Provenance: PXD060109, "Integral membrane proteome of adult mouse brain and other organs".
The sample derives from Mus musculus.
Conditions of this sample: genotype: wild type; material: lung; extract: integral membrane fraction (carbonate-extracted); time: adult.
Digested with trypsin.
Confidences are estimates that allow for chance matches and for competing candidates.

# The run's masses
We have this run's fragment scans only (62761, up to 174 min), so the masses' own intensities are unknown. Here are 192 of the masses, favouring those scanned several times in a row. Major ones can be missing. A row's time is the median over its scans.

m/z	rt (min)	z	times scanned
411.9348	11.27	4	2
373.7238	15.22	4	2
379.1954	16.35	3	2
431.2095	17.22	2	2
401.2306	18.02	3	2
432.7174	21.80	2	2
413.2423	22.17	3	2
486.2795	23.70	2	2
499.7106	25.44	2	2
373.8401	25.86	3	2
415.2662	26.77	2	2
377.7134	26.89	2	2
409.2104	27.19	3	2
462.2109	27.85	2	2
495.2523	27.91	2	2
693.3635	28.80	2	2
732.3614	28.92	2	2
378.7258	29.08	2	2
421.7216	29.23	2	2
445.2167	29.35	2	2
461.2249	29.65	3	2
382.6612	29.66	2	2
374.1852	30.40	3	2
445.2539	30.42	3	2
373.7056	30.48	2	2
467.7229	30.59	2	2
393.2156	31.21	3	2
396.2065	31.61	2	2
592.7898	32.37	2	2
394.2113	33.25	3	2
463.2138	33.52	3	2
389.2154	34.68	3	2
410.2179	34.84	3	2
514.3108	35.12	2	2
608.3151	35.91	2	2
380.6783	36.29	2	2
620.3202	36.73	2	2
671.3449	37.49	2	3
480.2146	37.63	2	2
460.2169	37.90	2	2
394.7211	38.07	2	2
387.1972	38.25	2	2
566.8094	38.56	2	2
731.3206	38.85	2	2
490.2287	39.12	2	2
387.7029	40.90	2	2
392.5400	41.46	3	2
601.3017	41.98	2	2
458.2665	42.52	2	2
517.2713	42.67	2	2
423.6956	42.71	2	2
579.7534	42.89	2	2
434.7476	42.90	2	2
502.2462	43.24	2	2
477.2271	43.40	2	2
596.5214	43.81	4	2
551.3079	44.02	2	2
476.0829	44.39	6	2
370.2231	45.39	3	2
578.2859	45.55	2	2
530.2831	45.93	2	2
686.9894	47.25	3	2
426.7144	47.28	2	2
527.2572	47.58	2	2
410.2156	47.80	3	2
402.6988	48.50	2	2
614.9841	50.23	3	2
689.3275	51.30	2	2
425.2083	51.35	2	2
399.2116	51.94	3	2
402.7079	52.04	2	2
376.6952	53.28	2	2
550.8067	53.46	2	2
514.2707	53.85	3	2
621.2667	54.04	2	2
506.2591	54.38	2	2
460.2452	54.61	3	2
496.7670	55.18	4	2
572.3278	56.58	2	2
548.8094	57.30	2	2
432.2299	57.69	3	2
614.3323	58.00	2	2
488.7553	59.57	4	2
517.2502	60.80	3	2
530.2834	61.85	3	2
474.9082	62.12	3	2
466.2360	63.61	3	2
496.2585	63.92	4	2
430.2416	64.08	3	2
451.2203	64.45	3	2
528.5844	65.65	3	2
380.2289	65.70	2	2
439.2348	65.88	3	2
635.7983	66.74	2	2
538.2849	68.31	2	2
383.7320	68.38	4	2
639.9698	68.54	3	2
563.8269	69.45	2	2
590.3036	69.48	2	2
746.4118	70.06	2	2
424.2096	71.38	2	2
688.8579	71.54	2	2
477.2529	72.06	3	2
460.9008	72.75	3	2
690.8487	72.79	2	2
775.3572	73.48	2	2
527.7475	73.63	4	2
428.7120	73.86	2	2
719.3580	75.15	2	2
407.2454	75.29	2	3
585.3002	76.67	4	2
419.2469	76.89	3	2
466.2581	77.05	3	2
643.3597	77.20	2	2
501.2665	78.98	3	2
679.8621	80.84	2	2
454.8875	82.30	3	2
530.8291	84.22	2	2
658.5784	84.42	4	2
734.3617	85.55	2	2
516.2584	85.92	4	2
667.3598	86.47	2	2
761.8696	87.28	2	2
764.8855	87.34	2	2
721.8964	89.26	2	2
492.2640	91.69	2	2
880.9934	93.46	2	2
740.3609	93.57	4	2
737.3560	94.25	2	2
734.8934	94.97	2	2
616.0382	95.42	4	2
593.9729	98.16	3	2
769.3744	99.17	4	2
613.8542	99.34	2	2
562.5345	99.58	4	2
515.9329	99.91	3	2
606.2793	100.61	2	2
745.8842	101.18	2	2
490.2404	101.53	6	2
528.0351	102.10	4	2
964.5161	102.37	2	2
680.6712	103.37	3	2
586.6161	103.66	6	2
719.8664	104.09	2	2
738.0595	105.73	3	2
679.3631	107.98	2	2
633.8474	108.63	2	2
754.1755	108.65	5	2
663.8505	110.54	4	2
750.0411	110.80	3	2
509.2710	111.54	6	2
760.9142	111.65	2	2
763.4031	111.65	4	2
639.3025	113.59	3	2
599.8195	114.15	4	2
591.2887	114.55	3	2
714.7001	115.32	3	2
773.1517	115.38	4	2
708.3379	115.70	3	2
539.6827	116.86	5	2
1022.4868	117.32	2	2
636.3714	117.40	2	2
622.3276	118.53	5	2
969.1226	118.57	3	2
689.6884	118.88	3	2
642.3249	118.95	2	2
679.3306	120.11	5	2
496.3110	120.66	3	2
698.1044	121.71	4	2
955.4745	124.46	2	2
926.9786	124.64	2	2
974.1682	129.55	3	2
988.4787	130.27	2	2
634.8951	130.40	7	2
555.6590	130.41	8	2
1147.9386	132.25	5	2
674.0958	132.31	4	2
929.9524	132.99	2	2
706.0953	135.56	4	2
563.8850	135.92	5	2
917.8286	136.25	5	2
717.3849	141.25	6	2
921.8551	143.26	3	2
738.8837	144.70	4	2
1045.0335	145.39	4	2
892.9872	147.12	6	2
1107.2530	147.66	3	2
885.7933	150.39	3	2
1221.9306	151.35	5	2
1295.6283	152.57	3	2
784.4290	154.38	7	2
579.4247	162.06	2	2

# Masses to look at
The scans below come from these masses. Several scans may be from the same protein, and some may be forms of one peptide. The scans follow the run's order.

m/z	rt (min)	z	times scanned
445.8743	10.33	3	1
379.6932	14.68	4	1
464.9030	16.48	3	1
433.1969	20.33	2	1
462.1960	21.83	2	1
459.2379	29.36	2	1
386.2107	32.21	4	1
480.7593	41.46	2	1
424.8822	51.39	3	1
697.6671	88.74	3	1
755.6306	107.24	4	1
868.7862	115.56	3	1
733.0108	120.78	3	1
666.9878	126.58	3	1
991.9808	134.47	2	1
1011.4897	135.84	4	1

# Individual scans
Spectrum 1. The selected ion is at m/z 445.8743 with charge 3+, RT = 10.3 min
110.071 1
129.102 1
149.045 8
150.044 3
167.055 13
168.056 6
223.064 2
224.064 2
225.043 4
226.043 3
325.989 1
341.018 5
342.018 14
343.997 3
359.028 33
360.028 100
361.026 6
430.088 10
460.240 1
Sequence: unidentified

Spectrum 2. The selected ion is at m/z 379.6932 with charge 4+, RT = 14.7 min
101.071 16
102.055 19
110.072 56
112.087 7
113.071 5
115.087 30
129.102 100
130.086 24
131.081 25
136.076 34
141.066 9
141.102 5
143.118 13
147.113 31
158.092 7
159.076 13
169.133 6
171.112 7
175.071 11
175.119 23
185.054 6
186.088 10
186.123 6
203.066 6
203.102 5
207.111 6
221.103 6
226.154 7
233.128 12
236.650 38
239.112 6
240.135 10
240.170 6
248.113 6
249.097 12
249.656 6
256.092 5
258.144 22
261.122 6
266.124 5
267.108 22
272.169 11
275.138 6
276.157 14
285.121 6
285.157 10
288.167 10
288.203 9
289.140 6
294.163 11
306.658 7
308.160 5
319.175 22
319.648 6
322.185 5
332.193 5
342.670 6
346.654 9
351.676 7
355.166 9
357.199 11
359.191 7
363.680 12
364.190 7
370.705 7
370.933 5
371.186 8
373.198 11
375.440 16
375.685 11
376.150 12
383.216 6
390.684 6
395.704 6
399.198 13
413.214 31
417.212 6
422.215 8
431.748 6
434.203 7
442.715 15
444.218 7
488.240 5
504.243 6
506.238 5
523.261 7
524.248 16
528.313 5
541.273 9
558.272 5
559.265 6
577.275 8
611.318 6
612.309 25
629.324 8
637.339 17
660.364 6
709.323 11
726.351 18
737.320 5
Sequence: KKPYDSANAQHEK (secure, 99%)
From: ELMO domain-containing protein 2 (Elmod2, Q8BGF6)
Annotated peaks:
101.071	imm. Q
102.055	imm. E
110.072	imm. H
129.102	b2++
130.086	y1-NH3
131.081	SA-CO internal
136.076	imm. Y
141.066	SA-H2O internal
147.113	y1
158.092	AN-CO internal
159.076	SA internal
175.071	DS-CO internal
185.054	DS-H2O internal
186.088	AN internal
203.066	DS internal
207.111	y3++
226.154	KP internal
233.128	PY-CO internal
239.112	HE-CO internal
240.170	b2-NH3
249.097	HE-H2O internal
258.144	y2-H2O
261.122	PY internal
266.124	QH internal
267.108	HE internal
276.157	y2
306.658	y5++
308.160	b5-NH3++
351.676	b6-NH3++
355.166	y6-NH3++
363.680	y6++
375.440	precursor-NH3++++
376.150	PYD internal
390.684	y7-NH3++
395.704	b7++
399.198	y7++
413.214	y3
434.203	y8-NH3++
442.715	y8++
444.218	b8-NH3++
504.243	KPYD internal
523.261	y4-H2O
524.248	y4-NH3
541.273	y4
612.309	y5
709.323	y6-NH3
726.351	y6

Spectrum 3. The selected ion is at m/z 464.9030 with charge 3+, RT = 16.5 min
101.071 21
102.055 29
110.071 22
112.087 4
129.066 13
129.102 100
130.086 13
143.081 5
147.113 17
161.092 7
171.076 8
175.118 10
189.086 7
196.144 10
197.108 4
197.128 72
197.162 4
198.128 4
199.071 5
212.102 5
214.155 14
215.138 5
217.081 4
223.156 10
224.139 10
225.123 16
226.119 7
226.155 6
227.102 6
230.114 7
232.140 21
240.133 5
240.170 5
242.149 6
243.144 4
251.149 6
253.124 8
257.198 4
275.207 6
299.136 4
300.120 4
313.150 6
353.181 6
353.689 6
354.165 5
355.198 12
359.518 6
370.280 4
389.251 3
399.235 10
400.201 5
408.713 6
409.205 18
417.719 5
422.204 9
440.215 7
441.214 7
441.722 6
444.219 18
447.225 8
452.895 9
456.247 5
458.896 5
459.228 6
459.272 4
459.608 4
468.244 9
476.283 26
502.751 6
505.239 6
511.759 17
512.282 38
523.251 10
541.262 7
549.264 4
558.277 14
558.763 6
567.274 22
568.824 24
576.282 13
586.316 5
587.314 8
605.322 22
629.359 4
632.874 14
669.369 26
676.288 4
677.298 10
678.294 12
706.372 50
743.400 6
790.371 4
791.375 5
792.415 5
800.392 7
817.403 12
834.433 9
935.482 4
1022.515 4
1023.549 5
Sequence: QLESTQTESNKK (secure, 99%)
From: Kinesin-1 heavy chain (Kif5b, Q61768)
Annotated peaks:
101.071	a1
102.055	imm. E
129.102	y1-H2O
130.086	y1-NH3
147.113	y1
214.155	a2
224.139	b2-H2O
225.123	b2-NH3
242.149	b2
257.198	y2-H2O
275.207	y2
353.181	b3-H2O
353.689	y6++
354.165	b3-NH3
389.251	y3
408.713	y7-H2O++
409.205	y7-NH3++
417.719	y7++
440.215	b4-H2O
458.896	precursor-H2O+++
459.228	precursor-NH3+++
468.244	y8++
476.283	y4
502.751	y9-H2O++
511.759	y9++
541.262	b5-H2O
567.274	y10-H2O++
576.282	y10++
587.314	y5-H2O
605.322	y5
706.372	y6
817.403	y7-NH3
834.433	y7
935.482	y8
1022.515	y9

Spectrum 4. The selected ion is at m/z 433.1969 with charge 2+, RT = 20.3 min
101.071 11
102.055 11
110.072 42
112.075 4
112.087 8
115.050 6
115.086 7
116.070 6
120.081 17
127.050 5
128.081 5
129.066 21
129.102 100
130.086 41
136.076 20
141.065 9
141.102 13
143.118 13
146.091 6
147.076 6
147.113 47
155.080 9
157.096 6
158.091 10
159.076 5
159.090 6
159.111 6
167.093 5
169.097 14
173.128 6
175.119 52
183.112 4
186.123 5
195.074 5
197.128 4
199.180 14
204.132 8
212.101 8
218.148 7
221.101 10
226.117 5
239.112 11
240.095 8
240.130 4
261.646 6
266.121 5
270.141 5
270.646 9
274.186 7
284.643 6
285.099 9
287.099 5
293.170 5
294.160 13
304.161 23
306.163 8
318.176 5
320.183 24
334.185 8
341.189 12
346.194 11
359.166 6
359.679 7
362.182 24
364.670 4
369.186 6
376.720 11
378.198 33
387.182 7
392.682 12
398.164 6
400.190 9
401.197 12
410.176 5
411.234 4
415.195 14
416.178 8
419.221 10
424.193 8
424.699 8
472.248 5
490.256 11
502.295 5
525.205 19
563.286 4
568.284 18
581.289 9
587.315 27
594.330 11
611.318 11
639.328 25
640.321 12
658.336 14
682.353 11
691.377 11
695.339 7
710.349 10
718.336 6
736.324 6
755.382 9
Sequence: M[Oxidation]HEFSAK (probable, 95%)
From: Phospholipid hydroperoxide glutathione peroxidase GPX4 (Gpx4, O70325)
Annotated peaks:
102.055	imm. E
110.072	imm. H
120.081	imm. F
129.102	y1-H2O
130.086	y1-NH3
147.113	y1
218.148	y2
221.101	b2-CH4SO
285.099	b2
359.679	y6++
401.197	precursor-CH4SO++
424.193	precursor-H2O++
563.286	y5-H2O
581.289	y5
718.336	y6

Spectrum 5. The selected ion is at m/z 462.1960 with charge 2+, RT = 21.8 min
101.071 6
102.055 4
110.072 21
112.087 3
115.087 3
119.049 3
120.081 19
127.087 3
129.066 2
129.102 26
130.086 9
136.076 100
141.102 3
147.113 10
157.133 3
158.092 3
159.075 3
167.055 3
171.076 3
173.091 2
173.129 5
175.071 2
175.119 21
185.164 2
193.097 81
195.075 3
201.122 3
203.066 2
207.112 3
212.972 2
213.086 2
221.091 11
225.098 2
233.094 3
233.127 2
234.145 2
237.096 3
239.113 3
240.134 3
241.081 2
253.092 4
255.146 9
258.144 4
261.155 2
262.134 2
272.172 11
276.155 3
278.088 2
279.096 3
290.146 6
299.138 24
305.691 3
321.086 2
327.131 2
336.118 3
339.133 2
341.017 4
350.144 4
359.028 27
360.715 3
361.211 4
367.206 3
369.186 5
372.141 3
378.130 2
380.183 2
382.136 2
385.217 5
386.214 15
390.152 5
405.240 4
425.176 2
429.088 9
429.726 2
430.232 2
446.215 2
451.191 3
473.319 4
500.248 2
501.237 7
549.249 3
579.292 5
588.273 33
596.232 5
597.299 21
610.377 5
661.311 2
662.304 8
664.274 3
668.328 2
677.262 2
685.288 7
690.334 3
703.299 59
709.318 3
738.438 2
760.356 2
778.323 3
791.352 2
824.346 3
Sequence: GYDSDNPR (secure, 99%)
From: Methylmalonyl-CoA mutase, mitochondrial (Mmut, P16332)
Annotated peaks:
112.087	imm. R-NH3
136.076	imm. Y
158.092	y1-NH3
175.071	DS-CO internal
175.119	y1
193.097	a2
203.066	DS internal
221.091	b2
255.146	y2-NH3
272.172	y2
279.096	YD internal
327.131	DNP internal
336.118	b3
369.186	y3-NH3
386.214	y3
425.176	y7-NH3++
501.237	y4
588.273	y5
685.288	y6-H2O
703.299	y6

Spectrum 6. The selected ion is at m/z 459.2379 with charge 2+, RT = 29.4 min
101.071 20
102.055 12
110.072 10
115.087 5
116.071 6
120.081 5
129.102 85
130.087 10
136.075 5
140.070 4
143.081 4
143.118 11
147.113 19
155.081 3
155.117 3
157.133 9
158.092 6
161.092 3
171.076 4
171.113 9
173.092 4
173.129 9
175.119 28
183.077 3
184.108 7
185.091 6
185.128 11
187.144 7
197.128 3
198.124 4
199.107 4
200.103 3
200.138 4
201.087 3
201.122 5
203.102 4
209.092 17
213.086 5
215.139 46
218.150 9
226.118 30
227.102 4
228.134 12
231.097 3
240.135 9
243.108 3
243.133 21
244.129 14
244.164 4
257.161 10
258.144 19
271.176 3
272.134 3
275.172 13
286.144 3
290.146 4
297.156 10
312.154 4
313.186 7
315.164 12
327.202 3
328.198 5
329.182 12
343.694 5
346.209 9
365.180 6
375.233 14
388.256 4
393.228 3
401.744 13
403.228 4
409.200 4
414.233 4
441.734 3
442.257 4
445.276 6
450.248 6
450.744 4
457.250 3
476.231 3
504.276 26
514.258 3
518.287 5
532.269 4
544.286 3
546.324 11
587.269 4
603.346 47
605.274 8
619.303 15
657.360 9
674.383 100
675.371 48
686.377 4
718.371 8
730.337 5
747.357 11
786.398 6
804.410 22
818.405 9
Sequence: VAQSELDR (probable, 90%)
From: ELMO domain-containing protein 2 (Elmod2, Q8BGF6)
Annotated peaks:
101.071	imm. Q
102.055	imm. E
143.118	a2
158.092	y1-NH3
171.113	b2
175.119	y1
271.176	a3
272.134	y2-H2O
290.146	y2
365.180	y6-H2O++
403.228	y3
514.258	y4-H2O
532.269	y4
619.303	y5
730.337	y6-NH3
747.357	y6
818.405	y7

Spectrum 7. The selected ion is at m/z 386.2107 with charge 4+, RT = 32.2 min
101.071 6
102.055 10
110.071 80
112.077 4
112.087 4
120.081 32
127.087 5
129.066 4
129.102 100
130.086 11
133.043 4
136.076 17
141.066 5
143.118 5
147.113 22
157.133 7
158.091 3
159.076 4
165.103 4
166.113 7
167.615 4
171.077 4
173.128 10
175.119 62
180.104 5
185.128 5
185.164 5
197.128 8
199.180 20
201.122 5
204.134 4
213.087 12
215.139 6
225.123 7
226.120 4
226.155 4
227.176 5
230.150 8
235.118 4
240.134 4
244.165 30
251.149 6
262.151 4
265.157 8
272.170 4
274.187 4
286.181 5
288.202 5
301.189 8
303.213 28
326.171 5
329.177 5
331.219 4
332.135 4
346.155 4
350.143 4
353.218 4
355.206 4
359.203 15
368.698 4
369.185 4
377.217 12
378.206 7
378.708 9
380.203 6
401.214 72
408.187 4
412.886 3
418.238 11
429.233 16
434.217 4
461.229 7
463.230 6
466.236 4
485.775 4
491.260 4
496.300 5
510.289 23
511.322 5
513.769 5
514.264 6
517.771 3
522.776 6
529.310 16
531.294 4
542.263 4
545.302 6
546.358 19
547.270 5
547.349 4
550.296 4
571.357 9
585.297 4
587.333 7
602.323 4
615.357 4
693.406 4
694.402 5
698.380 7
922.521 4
Sequence: KLHELTVM[Oxidation]QDRR (secure, 98%)
From: Kinesin-1 heavy chain (Kif5b, Q61768)
Annotated peaks:
101.071	imm. Q
102.055	imm. E
110.071	imm. H
112.087	imm. R-NH3
127.087	b3+++
158.091	y1-NH3
166.113	y2++
175.119	y1
331.219	y2
429.233	y7-CH4SO++
434.217	y10+++
461.229	y7++
485.775	y8-CH4SO++
491.260	b4-NH3
517.771	y8++
Looks chimeric with: HPDIFKDKR/3 at m/z 385.88, with b2 235.118, y2 303.213, b3 350.143, y3 418.238, b4 463.230, y5 693.406

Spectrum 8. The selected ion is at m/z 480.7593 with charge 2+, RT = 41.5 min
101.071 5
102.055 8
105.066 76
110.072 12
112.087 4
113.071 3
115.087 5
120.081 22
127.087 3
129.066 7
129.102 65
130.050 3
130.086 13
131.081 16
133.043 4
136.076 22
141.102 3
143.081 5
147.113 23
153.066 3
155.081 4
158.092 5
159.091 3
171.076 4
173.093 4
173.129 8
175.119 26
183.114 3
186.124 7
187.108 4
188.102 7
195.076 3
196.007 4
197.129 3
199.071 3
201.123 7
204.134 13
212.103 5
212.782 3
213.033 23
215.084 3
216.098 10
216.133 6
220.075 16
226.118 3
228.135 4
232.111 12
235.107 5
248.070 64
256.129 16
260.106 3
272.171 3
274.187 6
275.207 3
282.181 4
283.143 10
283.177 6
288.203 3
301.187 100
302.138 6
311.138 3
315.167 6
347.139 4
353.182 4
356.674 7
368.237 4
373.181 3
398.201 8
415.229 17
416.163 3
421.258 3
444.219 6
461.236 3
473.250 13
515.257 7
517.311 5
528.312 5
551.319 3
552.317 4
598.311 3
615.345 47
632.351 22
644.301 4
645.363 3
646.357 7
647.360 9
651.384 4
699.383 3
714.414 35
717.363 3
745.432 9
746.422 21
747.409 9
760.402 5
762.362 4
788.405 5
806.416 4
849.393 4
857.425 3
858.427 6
Sequence: TVNELASAR (outside chance, 35%); else other (favoured, 65%)
From: Insulin receptor-related protein (Insrr, Q9WTL4), if the peptide is right
Annotated peaks:
102.055	imm. E
112.087	imm. R-NH3
158.092	y1-NH3
173.129	a2
175.119	y1
183.114	b2-H2O
201.123	b2
315.167	b3
517.311	y5
646.357	y6
760.402	y7

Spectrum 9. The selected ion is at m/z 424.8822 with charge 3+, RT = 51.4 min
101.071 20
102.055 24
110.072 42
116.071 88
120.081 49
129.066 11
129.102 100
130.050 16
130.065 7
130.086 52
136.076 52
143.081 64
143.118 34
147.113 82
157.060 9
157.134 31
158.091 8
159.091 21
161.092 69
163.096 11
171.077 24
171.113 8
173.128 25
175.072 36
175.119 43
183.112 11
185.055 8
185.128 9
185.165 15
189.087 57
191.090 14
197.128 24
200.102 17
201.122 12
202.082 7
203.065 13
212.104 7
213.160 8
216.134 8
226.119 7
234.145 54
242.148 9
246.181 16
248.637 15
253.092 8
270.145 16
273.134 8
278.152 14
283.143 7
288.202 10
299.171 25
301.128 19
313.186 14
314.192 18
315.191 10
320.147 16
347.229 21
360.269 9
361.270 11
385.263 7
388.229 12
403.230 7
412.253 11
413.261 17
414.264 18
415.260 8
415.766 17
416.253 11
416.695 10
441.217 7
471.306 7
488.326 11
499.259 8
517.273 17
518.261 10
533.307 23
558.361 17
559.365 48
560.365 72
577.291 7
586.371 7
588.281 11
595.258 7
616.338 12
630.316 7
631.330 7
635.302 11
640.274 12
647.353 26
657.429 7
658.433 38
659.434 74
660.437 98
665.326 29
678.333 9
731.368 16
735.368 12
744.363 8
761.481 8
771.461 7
Sequence: QLYHDVENVR (probable, 90%)
From: ELMO domain-containing protein 2 (Elmod2, Q8BGF6)
Annotated peaks:
101.071	a1
102.055	imm. E
110.072	imm. H
136.076	imm. Y
158.091	y1-NH3
175.119	y1
242.148	b2
320.147	b5-H2O++
388.229	y3
499.259	y4-H2O
517.273	y4
616.338	y5
640.274	b5-NH3
731.368	y6

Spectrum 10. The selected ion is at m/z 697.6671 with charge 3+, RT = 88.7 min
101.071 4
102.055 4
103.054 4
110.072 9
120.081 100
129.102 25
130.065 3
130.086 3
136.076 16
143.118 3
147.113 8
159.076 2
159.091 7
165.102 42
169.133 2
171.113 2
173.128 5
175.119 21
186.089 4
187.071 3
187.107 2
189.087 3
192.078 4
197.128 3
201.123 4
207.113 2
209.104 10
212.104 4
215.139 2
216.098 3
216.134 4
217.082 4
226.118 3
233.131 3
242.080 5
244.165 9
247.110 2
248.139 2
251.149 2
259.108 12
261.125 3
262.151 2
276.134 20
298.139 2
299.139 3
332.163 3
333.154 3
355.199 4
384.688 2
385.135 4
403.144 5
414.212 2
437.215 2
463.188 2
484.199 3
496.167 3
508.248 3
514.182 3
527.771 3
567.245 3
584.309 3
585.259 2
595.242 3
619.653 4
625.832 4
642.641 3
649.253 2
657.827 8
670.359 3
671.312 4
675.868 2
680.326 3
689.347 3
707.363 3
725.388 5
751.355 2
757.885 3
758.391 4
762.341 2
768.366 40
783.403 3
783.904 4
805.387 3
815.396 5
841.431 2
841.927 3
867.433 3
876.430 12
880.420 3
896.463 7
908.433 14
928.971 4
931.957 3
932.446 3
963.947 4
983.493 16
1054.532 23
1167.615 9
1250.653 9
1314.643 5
Sequence: FQGEDTVM[Oxidation]IASKPYAFDR (secure, 99%)
From: Kinesin-1 heavy chain (Kif5b, Q61768)
Annotated peaks:
101.071	imm. Q
102.055	imm. E
120.081	imm. F
136.076	imm. Y
159.076	AS internal
173.128	TV-CO internal
175.119	y1
186.089	QG internal
187.071	GE internal
189.087	DT-CO internal
201.123	TV internal
216.134	SK internal
217.082	DT internal
233.131	M[Oxidation]I-CO internal
247.110	VM[Oxidation] internal
248.139	a2
259.108	b2-NH3
261.125	M[Oxidation]I internal
276.134	b2
332.163	M[Oxidation]IA internal
333.154	b3
384.688	y6++
403.144	GEDT internal
437.215	y3
463.188	DTVM[Oxidation] internal
508.248	y4
527.771	y9++
584.309	y10++
625.832	y11-CH4SO++
657.827	y11++
671.312	y5
707.363	y12++
757.885	y13++
758.391	y13++ isotope
768.366	y6
783.403	y14-CH4SO++
783.904	y14-CH4SO++ isotope
815.396	y14++
876.430	y16-CH4SO++
896.463	y7
908.433	y16++
963.947	y17-NH3++
983.493	y8
1054.532	y9
1167.615	y10
1250.653	y11-CH4SO
1314.643	y11

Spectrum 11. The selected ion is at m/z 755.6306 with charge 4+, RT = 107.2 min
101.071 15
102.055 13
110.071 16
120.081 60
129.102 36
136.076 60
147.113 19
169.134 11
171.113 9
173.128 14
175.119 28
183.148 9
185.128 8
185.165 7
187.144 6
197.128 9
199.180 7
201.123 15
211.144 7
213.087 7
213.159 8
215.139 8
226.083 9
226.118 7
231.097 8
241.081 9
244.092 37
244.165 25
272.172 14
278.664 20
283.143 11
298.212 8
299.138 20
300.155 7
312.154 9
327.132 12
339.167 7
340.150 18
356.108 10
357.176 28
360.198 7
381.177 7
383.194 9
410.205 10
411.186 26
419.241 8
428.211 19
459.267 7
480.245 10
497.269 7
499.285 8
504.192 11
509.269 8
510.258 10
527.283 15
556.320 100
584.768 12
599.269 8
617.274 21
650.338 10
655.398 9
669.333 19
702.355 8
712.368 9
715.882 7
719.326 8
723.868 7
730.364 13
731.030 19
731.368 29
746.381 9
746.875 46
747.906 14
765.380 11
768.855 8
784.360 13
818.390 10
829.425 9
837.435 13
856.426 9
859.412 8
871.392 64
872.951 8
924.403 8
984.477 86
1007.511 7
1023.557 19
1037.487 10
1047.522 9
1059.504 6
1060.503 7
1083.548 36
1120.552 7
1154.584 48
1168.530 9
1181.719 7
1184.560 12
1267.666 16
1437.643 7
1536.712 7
Sequence: SSEEALIVPPDAVAVDC[Carbamidomethyl]KDPGDVVPVGQR (probable, 90%)
From: Integral membrane protein 2B (Itm2b, O89051)
Annotated peaks:
101.071	imm. Q
102.055	imm. E
175.119	y1
278.664	y5++
360.198	y3
459.267	y4
504.192	b5
556.320	y5
599.269	b6-H2O
617.274	b6
730.364	b7
731.030	y21+++
731.368	y21+++ isotope
829.425	b8
856.426	y16++
1023.557	y10
1120.552	b11-H2O

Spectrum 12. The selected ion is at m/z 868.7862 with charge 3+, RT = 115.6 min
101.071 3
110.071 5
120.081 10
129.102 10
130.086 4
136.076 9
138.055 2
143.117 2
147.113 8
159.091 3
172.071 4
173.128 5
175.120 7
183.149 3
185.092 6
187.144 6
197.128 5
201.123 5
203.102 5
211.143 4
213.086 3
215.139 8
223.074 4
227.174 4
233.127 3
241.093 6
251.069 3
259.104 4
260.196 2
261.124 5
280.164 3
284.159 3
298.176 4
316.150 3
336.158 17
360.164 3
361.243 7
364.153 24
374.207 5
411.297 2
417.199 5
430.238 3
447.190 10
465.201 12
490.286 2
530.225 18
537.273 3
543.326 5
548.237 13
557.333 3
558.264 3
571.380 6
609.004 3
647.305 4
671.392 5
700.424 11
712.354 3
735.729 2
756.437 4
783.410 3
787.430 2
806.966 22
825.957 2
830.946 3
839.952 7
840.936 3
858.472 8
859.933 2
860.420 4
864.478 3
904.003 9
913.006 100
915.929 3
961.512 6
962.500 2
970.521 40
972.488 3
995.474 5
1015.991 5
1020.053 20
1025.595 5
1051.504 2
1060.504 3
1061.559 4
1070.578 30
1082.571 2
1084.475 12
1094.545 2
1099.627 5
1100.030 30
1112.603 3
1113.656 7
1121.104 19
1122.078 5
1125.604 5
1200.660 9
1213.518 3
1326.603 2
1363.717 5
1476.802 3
Sequence: C[Trioxidation]VLTTVDPDTGIIDRKEPLETLK (probable, 85%); else other (outside chance, 15%)
From: Mitochondrial amidoxime reducing component 2 (Mtarc2, Q922Q1)
Annotated peaks:
129.102	y1-H2O
130.086	y1-NH3
147.113	y1
173.128	TV-CO internal
183.149	PL-CO internal
185.092	DP-CO internal
187.144	LT-CO internal
197.128	LT-H2O internal
201.123	TV internal
203.102	TT internal
211.143	PL internal
213.086	DP internal
215.139	LT internal
223.074	a2
227.174	II internal
251.069	b2
260.196	y2
316.150	TVD internal
336.158	a3
361.243	y3
364.153	b3
417.199	TTVD internal
447.190	b4-H2O
465.201	b4
490.286	y4
548.237	b5-H2O
557.333	y9++
647.305	b6-H2O
671.392	y11++
700.424	y6
756.437	y13++
806.966	y14++
864.478	y15++
904.003	y16-H2O++
913.006	y16++
961.512	y17-H2O++
970.521	y17++
1020.053	y18++
1070.578	y19++
1113.656	y9
1121.104	y20++

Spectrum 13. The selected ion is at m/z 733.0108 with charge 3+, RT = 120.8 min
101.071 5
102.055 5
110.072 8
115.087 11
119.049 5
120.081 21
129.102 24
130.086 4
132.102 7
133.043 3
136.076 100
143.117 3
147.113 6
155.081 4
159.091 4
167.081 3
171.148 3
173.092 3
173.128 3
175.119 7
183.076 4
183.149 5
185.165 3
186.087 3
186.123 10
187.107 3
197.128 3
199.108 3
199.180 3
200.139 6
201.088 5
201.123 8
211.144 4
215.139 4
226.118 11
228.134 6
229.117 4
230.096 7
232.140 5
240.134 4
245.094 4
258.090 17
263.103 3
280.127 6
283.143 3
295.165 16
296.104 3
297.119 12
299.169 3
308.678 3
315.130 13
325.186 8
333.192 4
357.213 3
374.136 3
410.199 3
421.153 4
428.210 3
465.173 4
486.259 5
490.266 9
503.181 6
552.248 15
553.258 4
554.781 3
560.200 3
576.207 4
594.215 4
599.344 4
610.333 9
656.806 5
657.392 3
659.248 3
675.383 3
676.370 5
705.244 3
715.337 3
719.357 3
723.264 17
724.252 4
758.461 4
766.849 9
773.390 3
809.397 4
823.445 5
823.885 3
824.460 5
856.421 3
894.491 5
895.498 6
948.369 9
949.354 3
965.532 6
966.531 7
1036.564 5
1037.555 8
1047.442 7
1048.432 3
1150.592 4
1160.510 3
Sequence: YGPM[Oxidation]EEPQVIEKDLPC[Carbamidomethyl]YL (secure, 99%)
From: Phospholipid hydroperoxide glutathione peroxidase GPX4 (Gpx4, O70325)
Annotated peaks:
101.071	imm. Q
102.055	imm. E
132.102	y1
133.043	imm. C(cam)
136.076	imm. Y
295.165	y2
325.186	PQV internal
357.213	KDL internal
374.136	PM[Oxidation]E internal
421.153	PC[Carbamidomethyl]Y internal
465.173	b4
486.259	IEKD internal
503.181	PM[Oxidation]EE internal
552.248	y4
576.207	b5-H2O
594.215	b5
705.244	b6-H2O
723.264	b6
766.849	b13++
948.369	b8
1047.442	b9
1150.592	y9
1160.510	b10
Looks chimeric with: EANLAAAFGKPINF/2 at m/z 731.89, with b2 201.088, y2 280.127, b3 315.130, b4 428.210, y4 490.266, y6 675.383

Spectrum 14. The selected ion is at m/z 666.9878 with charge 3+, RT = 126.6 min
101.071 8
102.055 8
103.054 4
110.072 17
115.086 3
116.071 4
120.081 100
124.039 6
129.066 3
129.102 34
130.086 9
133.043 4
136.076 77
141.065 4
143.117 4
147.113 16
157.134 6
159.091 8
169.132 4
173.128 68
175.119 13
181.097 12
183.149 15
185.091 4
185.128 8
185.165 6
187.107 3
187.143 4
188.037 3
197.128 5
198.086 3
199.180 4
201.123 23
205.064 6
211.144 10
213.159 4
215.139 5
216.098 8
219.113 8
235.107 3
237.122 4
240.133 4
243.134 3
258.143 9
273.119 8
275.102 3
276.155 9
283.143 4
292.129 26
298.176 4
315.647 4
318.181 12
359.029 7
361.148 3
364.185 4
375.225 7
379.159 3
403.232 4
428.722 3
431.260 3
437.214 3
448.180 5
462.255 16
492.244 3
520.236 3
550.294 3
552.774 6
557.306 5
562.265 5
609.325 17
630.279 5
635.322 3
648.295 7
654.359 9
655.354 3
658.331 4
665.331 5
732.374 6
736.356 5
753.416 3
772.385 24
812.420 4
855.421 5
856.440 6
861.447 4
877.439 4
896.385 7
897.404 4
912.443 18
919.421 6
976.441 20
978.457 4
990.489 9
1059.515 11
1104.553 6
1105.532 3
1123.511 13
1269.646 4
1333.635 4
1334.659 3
Sequence: SIYQSSPLFGM[Oxidation]YFSVEK (secure, 99%)
From: Mitochondrial amidoxime reducing component 2 (Mtarc2, Q922Q1)
Annotated peaks:
101.071	imm. Q
102.055	imm. E
120.081	imm. F
129.102	y1-H2O
130.086	y1-NH3
136.076	imm. Y
147.113	y1
173.128	a2
183.149	PL-CO internal
185.091	SP internal
187.107	SV internal
198.086	QS-H2O internal
201.123	b2
205.064	GM[Oxidation] internal
211.144	PL internal
216.098	QS internal
235.107	FS internal
258.143	y2-H2O
276.155	y2
292.129	YQ internal
298.176	SPL internal
318.181	LFG internal
361.148	YQS-H2O internal
364.185	b3
375.225	y3
379.159	YQS internal
462.255	y4
492.244	b4
562.265	y9++
609.325	y5
648.295	b6-H2O
772.385	y6
855.421	y7-CH4SO
912.443	y8-CH4SO
919.421	y7
976.441	y8
1059.515	y9-CH4SO
1123.511	y9
1269.646	y11-CH4SO
1333.635	y11

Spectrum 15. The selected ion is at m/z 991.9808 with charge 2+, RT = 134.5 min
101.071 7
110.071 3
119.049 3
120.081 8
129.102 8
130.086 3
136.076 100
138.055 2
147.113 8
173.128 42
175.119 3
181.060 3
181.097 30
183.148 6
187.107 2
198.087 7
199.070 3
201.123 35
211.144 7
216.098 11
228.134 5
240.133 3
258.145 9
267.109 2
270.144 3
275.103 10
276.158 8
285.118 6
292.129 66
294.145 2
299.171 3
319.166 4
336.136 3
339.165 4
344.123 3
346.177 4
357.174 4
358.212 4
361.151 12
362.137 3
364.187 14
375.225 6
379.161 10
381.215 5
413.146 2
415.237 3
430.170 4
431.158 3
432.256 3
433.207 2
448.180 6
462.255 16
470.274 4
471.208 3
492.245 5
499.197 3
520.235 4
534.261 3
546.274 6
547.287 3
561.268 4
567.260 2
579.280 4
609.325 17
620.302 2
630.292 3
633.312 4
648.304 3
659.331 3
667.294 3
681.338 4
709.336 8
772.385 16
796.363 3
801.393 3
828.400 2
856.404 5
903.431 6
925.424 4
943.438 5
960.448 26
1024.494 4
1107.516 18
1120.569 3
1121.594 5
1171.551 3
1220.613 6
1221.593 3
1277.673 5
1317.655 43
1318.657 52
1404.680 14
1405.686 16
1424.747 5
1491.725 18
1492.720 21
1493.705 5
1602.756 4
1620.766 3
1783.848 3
Relative to scan 14, the neutral mass is about 15.99 Da lighter. The peaks in common include scan 14's b3, b4, y1, y2, y3, y4, y5 and y6. Shifted by that mass: scan 14's y7 to 903.431, y8 to 960.448, y9 to 1107.516, y11 to 1317.655.
Sequence: SIYQSSPLFGMYFSVEK (secure, 99%)
From: Mitochondrial amidoxime reducing component 2 (Mtarc2, Q922Q1)
Annotated peaks:
101.071	imm. Q
120.081	imm. F
129.102	y1-H2O
130.086	y1-NH3
136.076	imm. Y
147.113	y1
173.128	a2
183.148	PL-CO internal
187.107	SV internal
198.087	QS-H2O internal
201.123	b2
211.144	PL internal
216.098	QS internal
258.145	y2-H2O
276.158	y2
292.129	YQ internal
336.136	FGM internal
346.177	b3-H2O
358.212	PLF internal
361.151	YQS-H2O internal
364.187	b3
375.225	y3
379.161	YQS internal
415.237	PLFG internal
462.255	y4
492.245	b4
499.197	FGMY internal
546.274	PLFGM internal
561.268	b5-H2O
579.280	b5
609.325	y5
648.304	b6-H2O
659.331	y11++
709.336	PLFGMY internal
772.385	y6
801.393	y14-H2O++
903.431	y7
960.448	y8
1107.516	y9
1220.613	y10
1317.655	y11
1318.657	y11 isotope
1404.680	y12
1405.686	y12 isotope
1491.725	y13
1492.720	y13 isotope
1602.756	y14-NH3

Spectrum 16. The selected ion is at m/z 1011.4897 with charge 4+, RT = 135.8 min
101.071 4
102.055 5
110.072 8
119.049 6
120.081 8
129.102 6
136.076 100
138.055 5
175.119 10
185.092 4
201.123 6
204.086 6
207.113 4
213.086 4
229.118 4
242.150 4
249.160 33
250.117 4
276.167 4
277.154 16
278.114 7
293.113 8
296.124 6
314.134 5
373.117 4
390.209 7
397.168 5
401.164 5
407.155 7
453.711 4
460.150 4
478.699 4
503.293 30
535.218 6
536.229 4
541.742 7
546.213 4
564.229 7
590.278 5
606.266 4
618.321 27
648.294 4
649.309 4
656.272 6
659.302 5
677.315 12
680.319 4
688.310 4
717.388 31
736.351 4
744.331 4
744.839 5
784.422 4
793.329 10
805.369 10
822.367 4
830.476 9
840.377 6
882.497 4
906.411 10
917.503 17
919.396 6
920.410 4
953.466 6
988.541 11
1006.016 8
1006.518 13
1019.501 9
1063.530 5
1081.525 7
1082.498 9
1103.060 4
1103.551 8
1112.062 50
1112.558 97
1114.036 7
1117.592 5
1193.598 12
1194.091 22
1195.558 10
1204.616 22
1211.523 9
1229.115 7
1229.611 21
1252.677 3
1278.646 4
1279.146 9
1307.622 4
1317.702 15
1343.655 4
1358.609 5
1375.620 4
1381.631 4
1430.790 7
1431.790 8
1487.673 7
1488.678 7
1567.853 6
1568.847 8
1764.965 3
Sequence: LYPSESYLQNYEVAYPDC[Carbamidomethyl]SPVHLISEASLVDLNTR (secure, 99%)
From: Mitochondrial amidoxime reducing component 2 (Mtarc2, Q922Q1)
Annotated peaks:
101.071	imm. Q
102.055	imm. E
110.072	imm. H
136.076	imm. Y
175.119	y1
185.092	PS internal
201.123	IS internal
213.086	PD internal
229.118	EV internal
242.150	LQ internal
249.160	a2
250.117	NY-CO internal
276.167	y2
277.154	b2
278.114	NY internal
293.113	YE internal
296.124	PSE-H2O internal
314.134	PSE internal
373.117	PDC[Carbamidomethyl] internal
390.209	y3
401.164	PSES internal
407.155	NYE internal
460.150	PDC[Carbamidomethyl]S internal
503.293	y4
535.218	QNYE internal
564.229	PSESY internal
590.278	b5
618.321	y5
656.272	PDC[Carbamidomethyl]SPV internal
659.302	b6-H2O
677.315	b6
717.388	y6
784.422	y14++
822.367	b7-H2O
830.476	y7
840.377	b7
882.497	y16++
917.503	y8
953.466	b8
988.541	y9
1006.016	y18++
1006.518	y18++ isotope
1063.530	y19++
1081.525	b9
1103.060	y20-H2O++
1103.551	y20-NH3++
1112.062	y20++
1112.558	y20++ isotope
1117.592	y10
1193.598	y21++
1194.091	y21++ isotope
1195.558	b10
1204.616	y11
1229.115	y22++
1278.646	y23++
1279.146	y23++ isotope
1317.702	y12
1358.609	b11
1430.790	y13
1431.790	y13 isotope
1487.673	b12
1488.678	b12 isotope
1567.853	y14
1568.847	y14 isotope

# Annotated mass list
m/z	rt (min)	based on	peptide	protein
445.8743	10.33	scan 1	unassigned	-
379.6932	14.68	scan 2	KKPYDSANAQHEK	Elmod2
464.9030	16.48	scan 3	QLESTQTESNKK	Kif5b
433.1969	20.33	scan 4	M[Oxidation]HEFSAK	Gpx4
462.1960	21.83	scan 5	GYDSDNPR	Mmut
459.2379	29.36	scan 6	VAQSELDR	Elmod2
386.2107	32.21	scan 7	KLHELTVM[Oxidation]QDRR	Kif5b
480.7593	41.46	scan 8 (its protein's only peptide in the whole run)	TVNELASAR (only a guess)	Insrr, if the peptide is right (rests on one peptide)
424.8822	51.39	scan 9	QLYHDVENVR	Elmod2
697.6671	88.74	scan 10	FQGEDTVM[Oxidation]IASKPYAFDR	Kif5b
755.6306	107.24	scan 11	SSEEALIVPPDAVAVDC[Carbamidomethyl]KDPGDVVPVGQR	Itm2b
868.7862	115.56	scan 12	C[Trioxidation]VLTTVDPDTGIIDRKEPLETLK	Mtarc2
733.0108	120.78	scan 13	YGPM[Oxidation]EEPQVIEKDLPC[Carbamidomethyl]YL	Gpx4
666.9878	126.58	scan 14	SIYQSSPLFGM[Oxidation]YFSVEK	Mtarc2
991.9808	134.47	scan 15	SIYQSSPLFGMYFSVEK	Mtarc2
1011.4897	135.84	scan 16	LYPSESYLQNYEVAYPDC[Carbamidomethyl]SPVHLISEASLVDLNTR	Mtarc2

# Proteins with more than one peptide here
- Scans 2, 6 and 9: 3 peptides of ELMO domain-containing protein 2 (Elmod2, Q8BGF6). These scans cover residues 65-72 and 107-129 of its 293 residues.
- Scans 3, 7 and 10: 3 peptides of Kinesin-1 heavy chain (Kif5b, Q61768). These scans cover residues 33-50, 610-621 and 764-775 of its 963 residues.
- Scans 4 and 13: 2 peptides of Phospholipid hydroperoxide glutathione peroxidase GPX4 (Gpx4, O70325). These scans cover residues 41-47 and 180-197 of its 197 residues.
- Scans 12, 14, 15 and 16: 3 peptides of Mitochondrial amidoxime reducing component 2 (Mtarc2, Q922Q1). These scans cover residues 194-228, 274-296 and 307-323 of its 338 residues.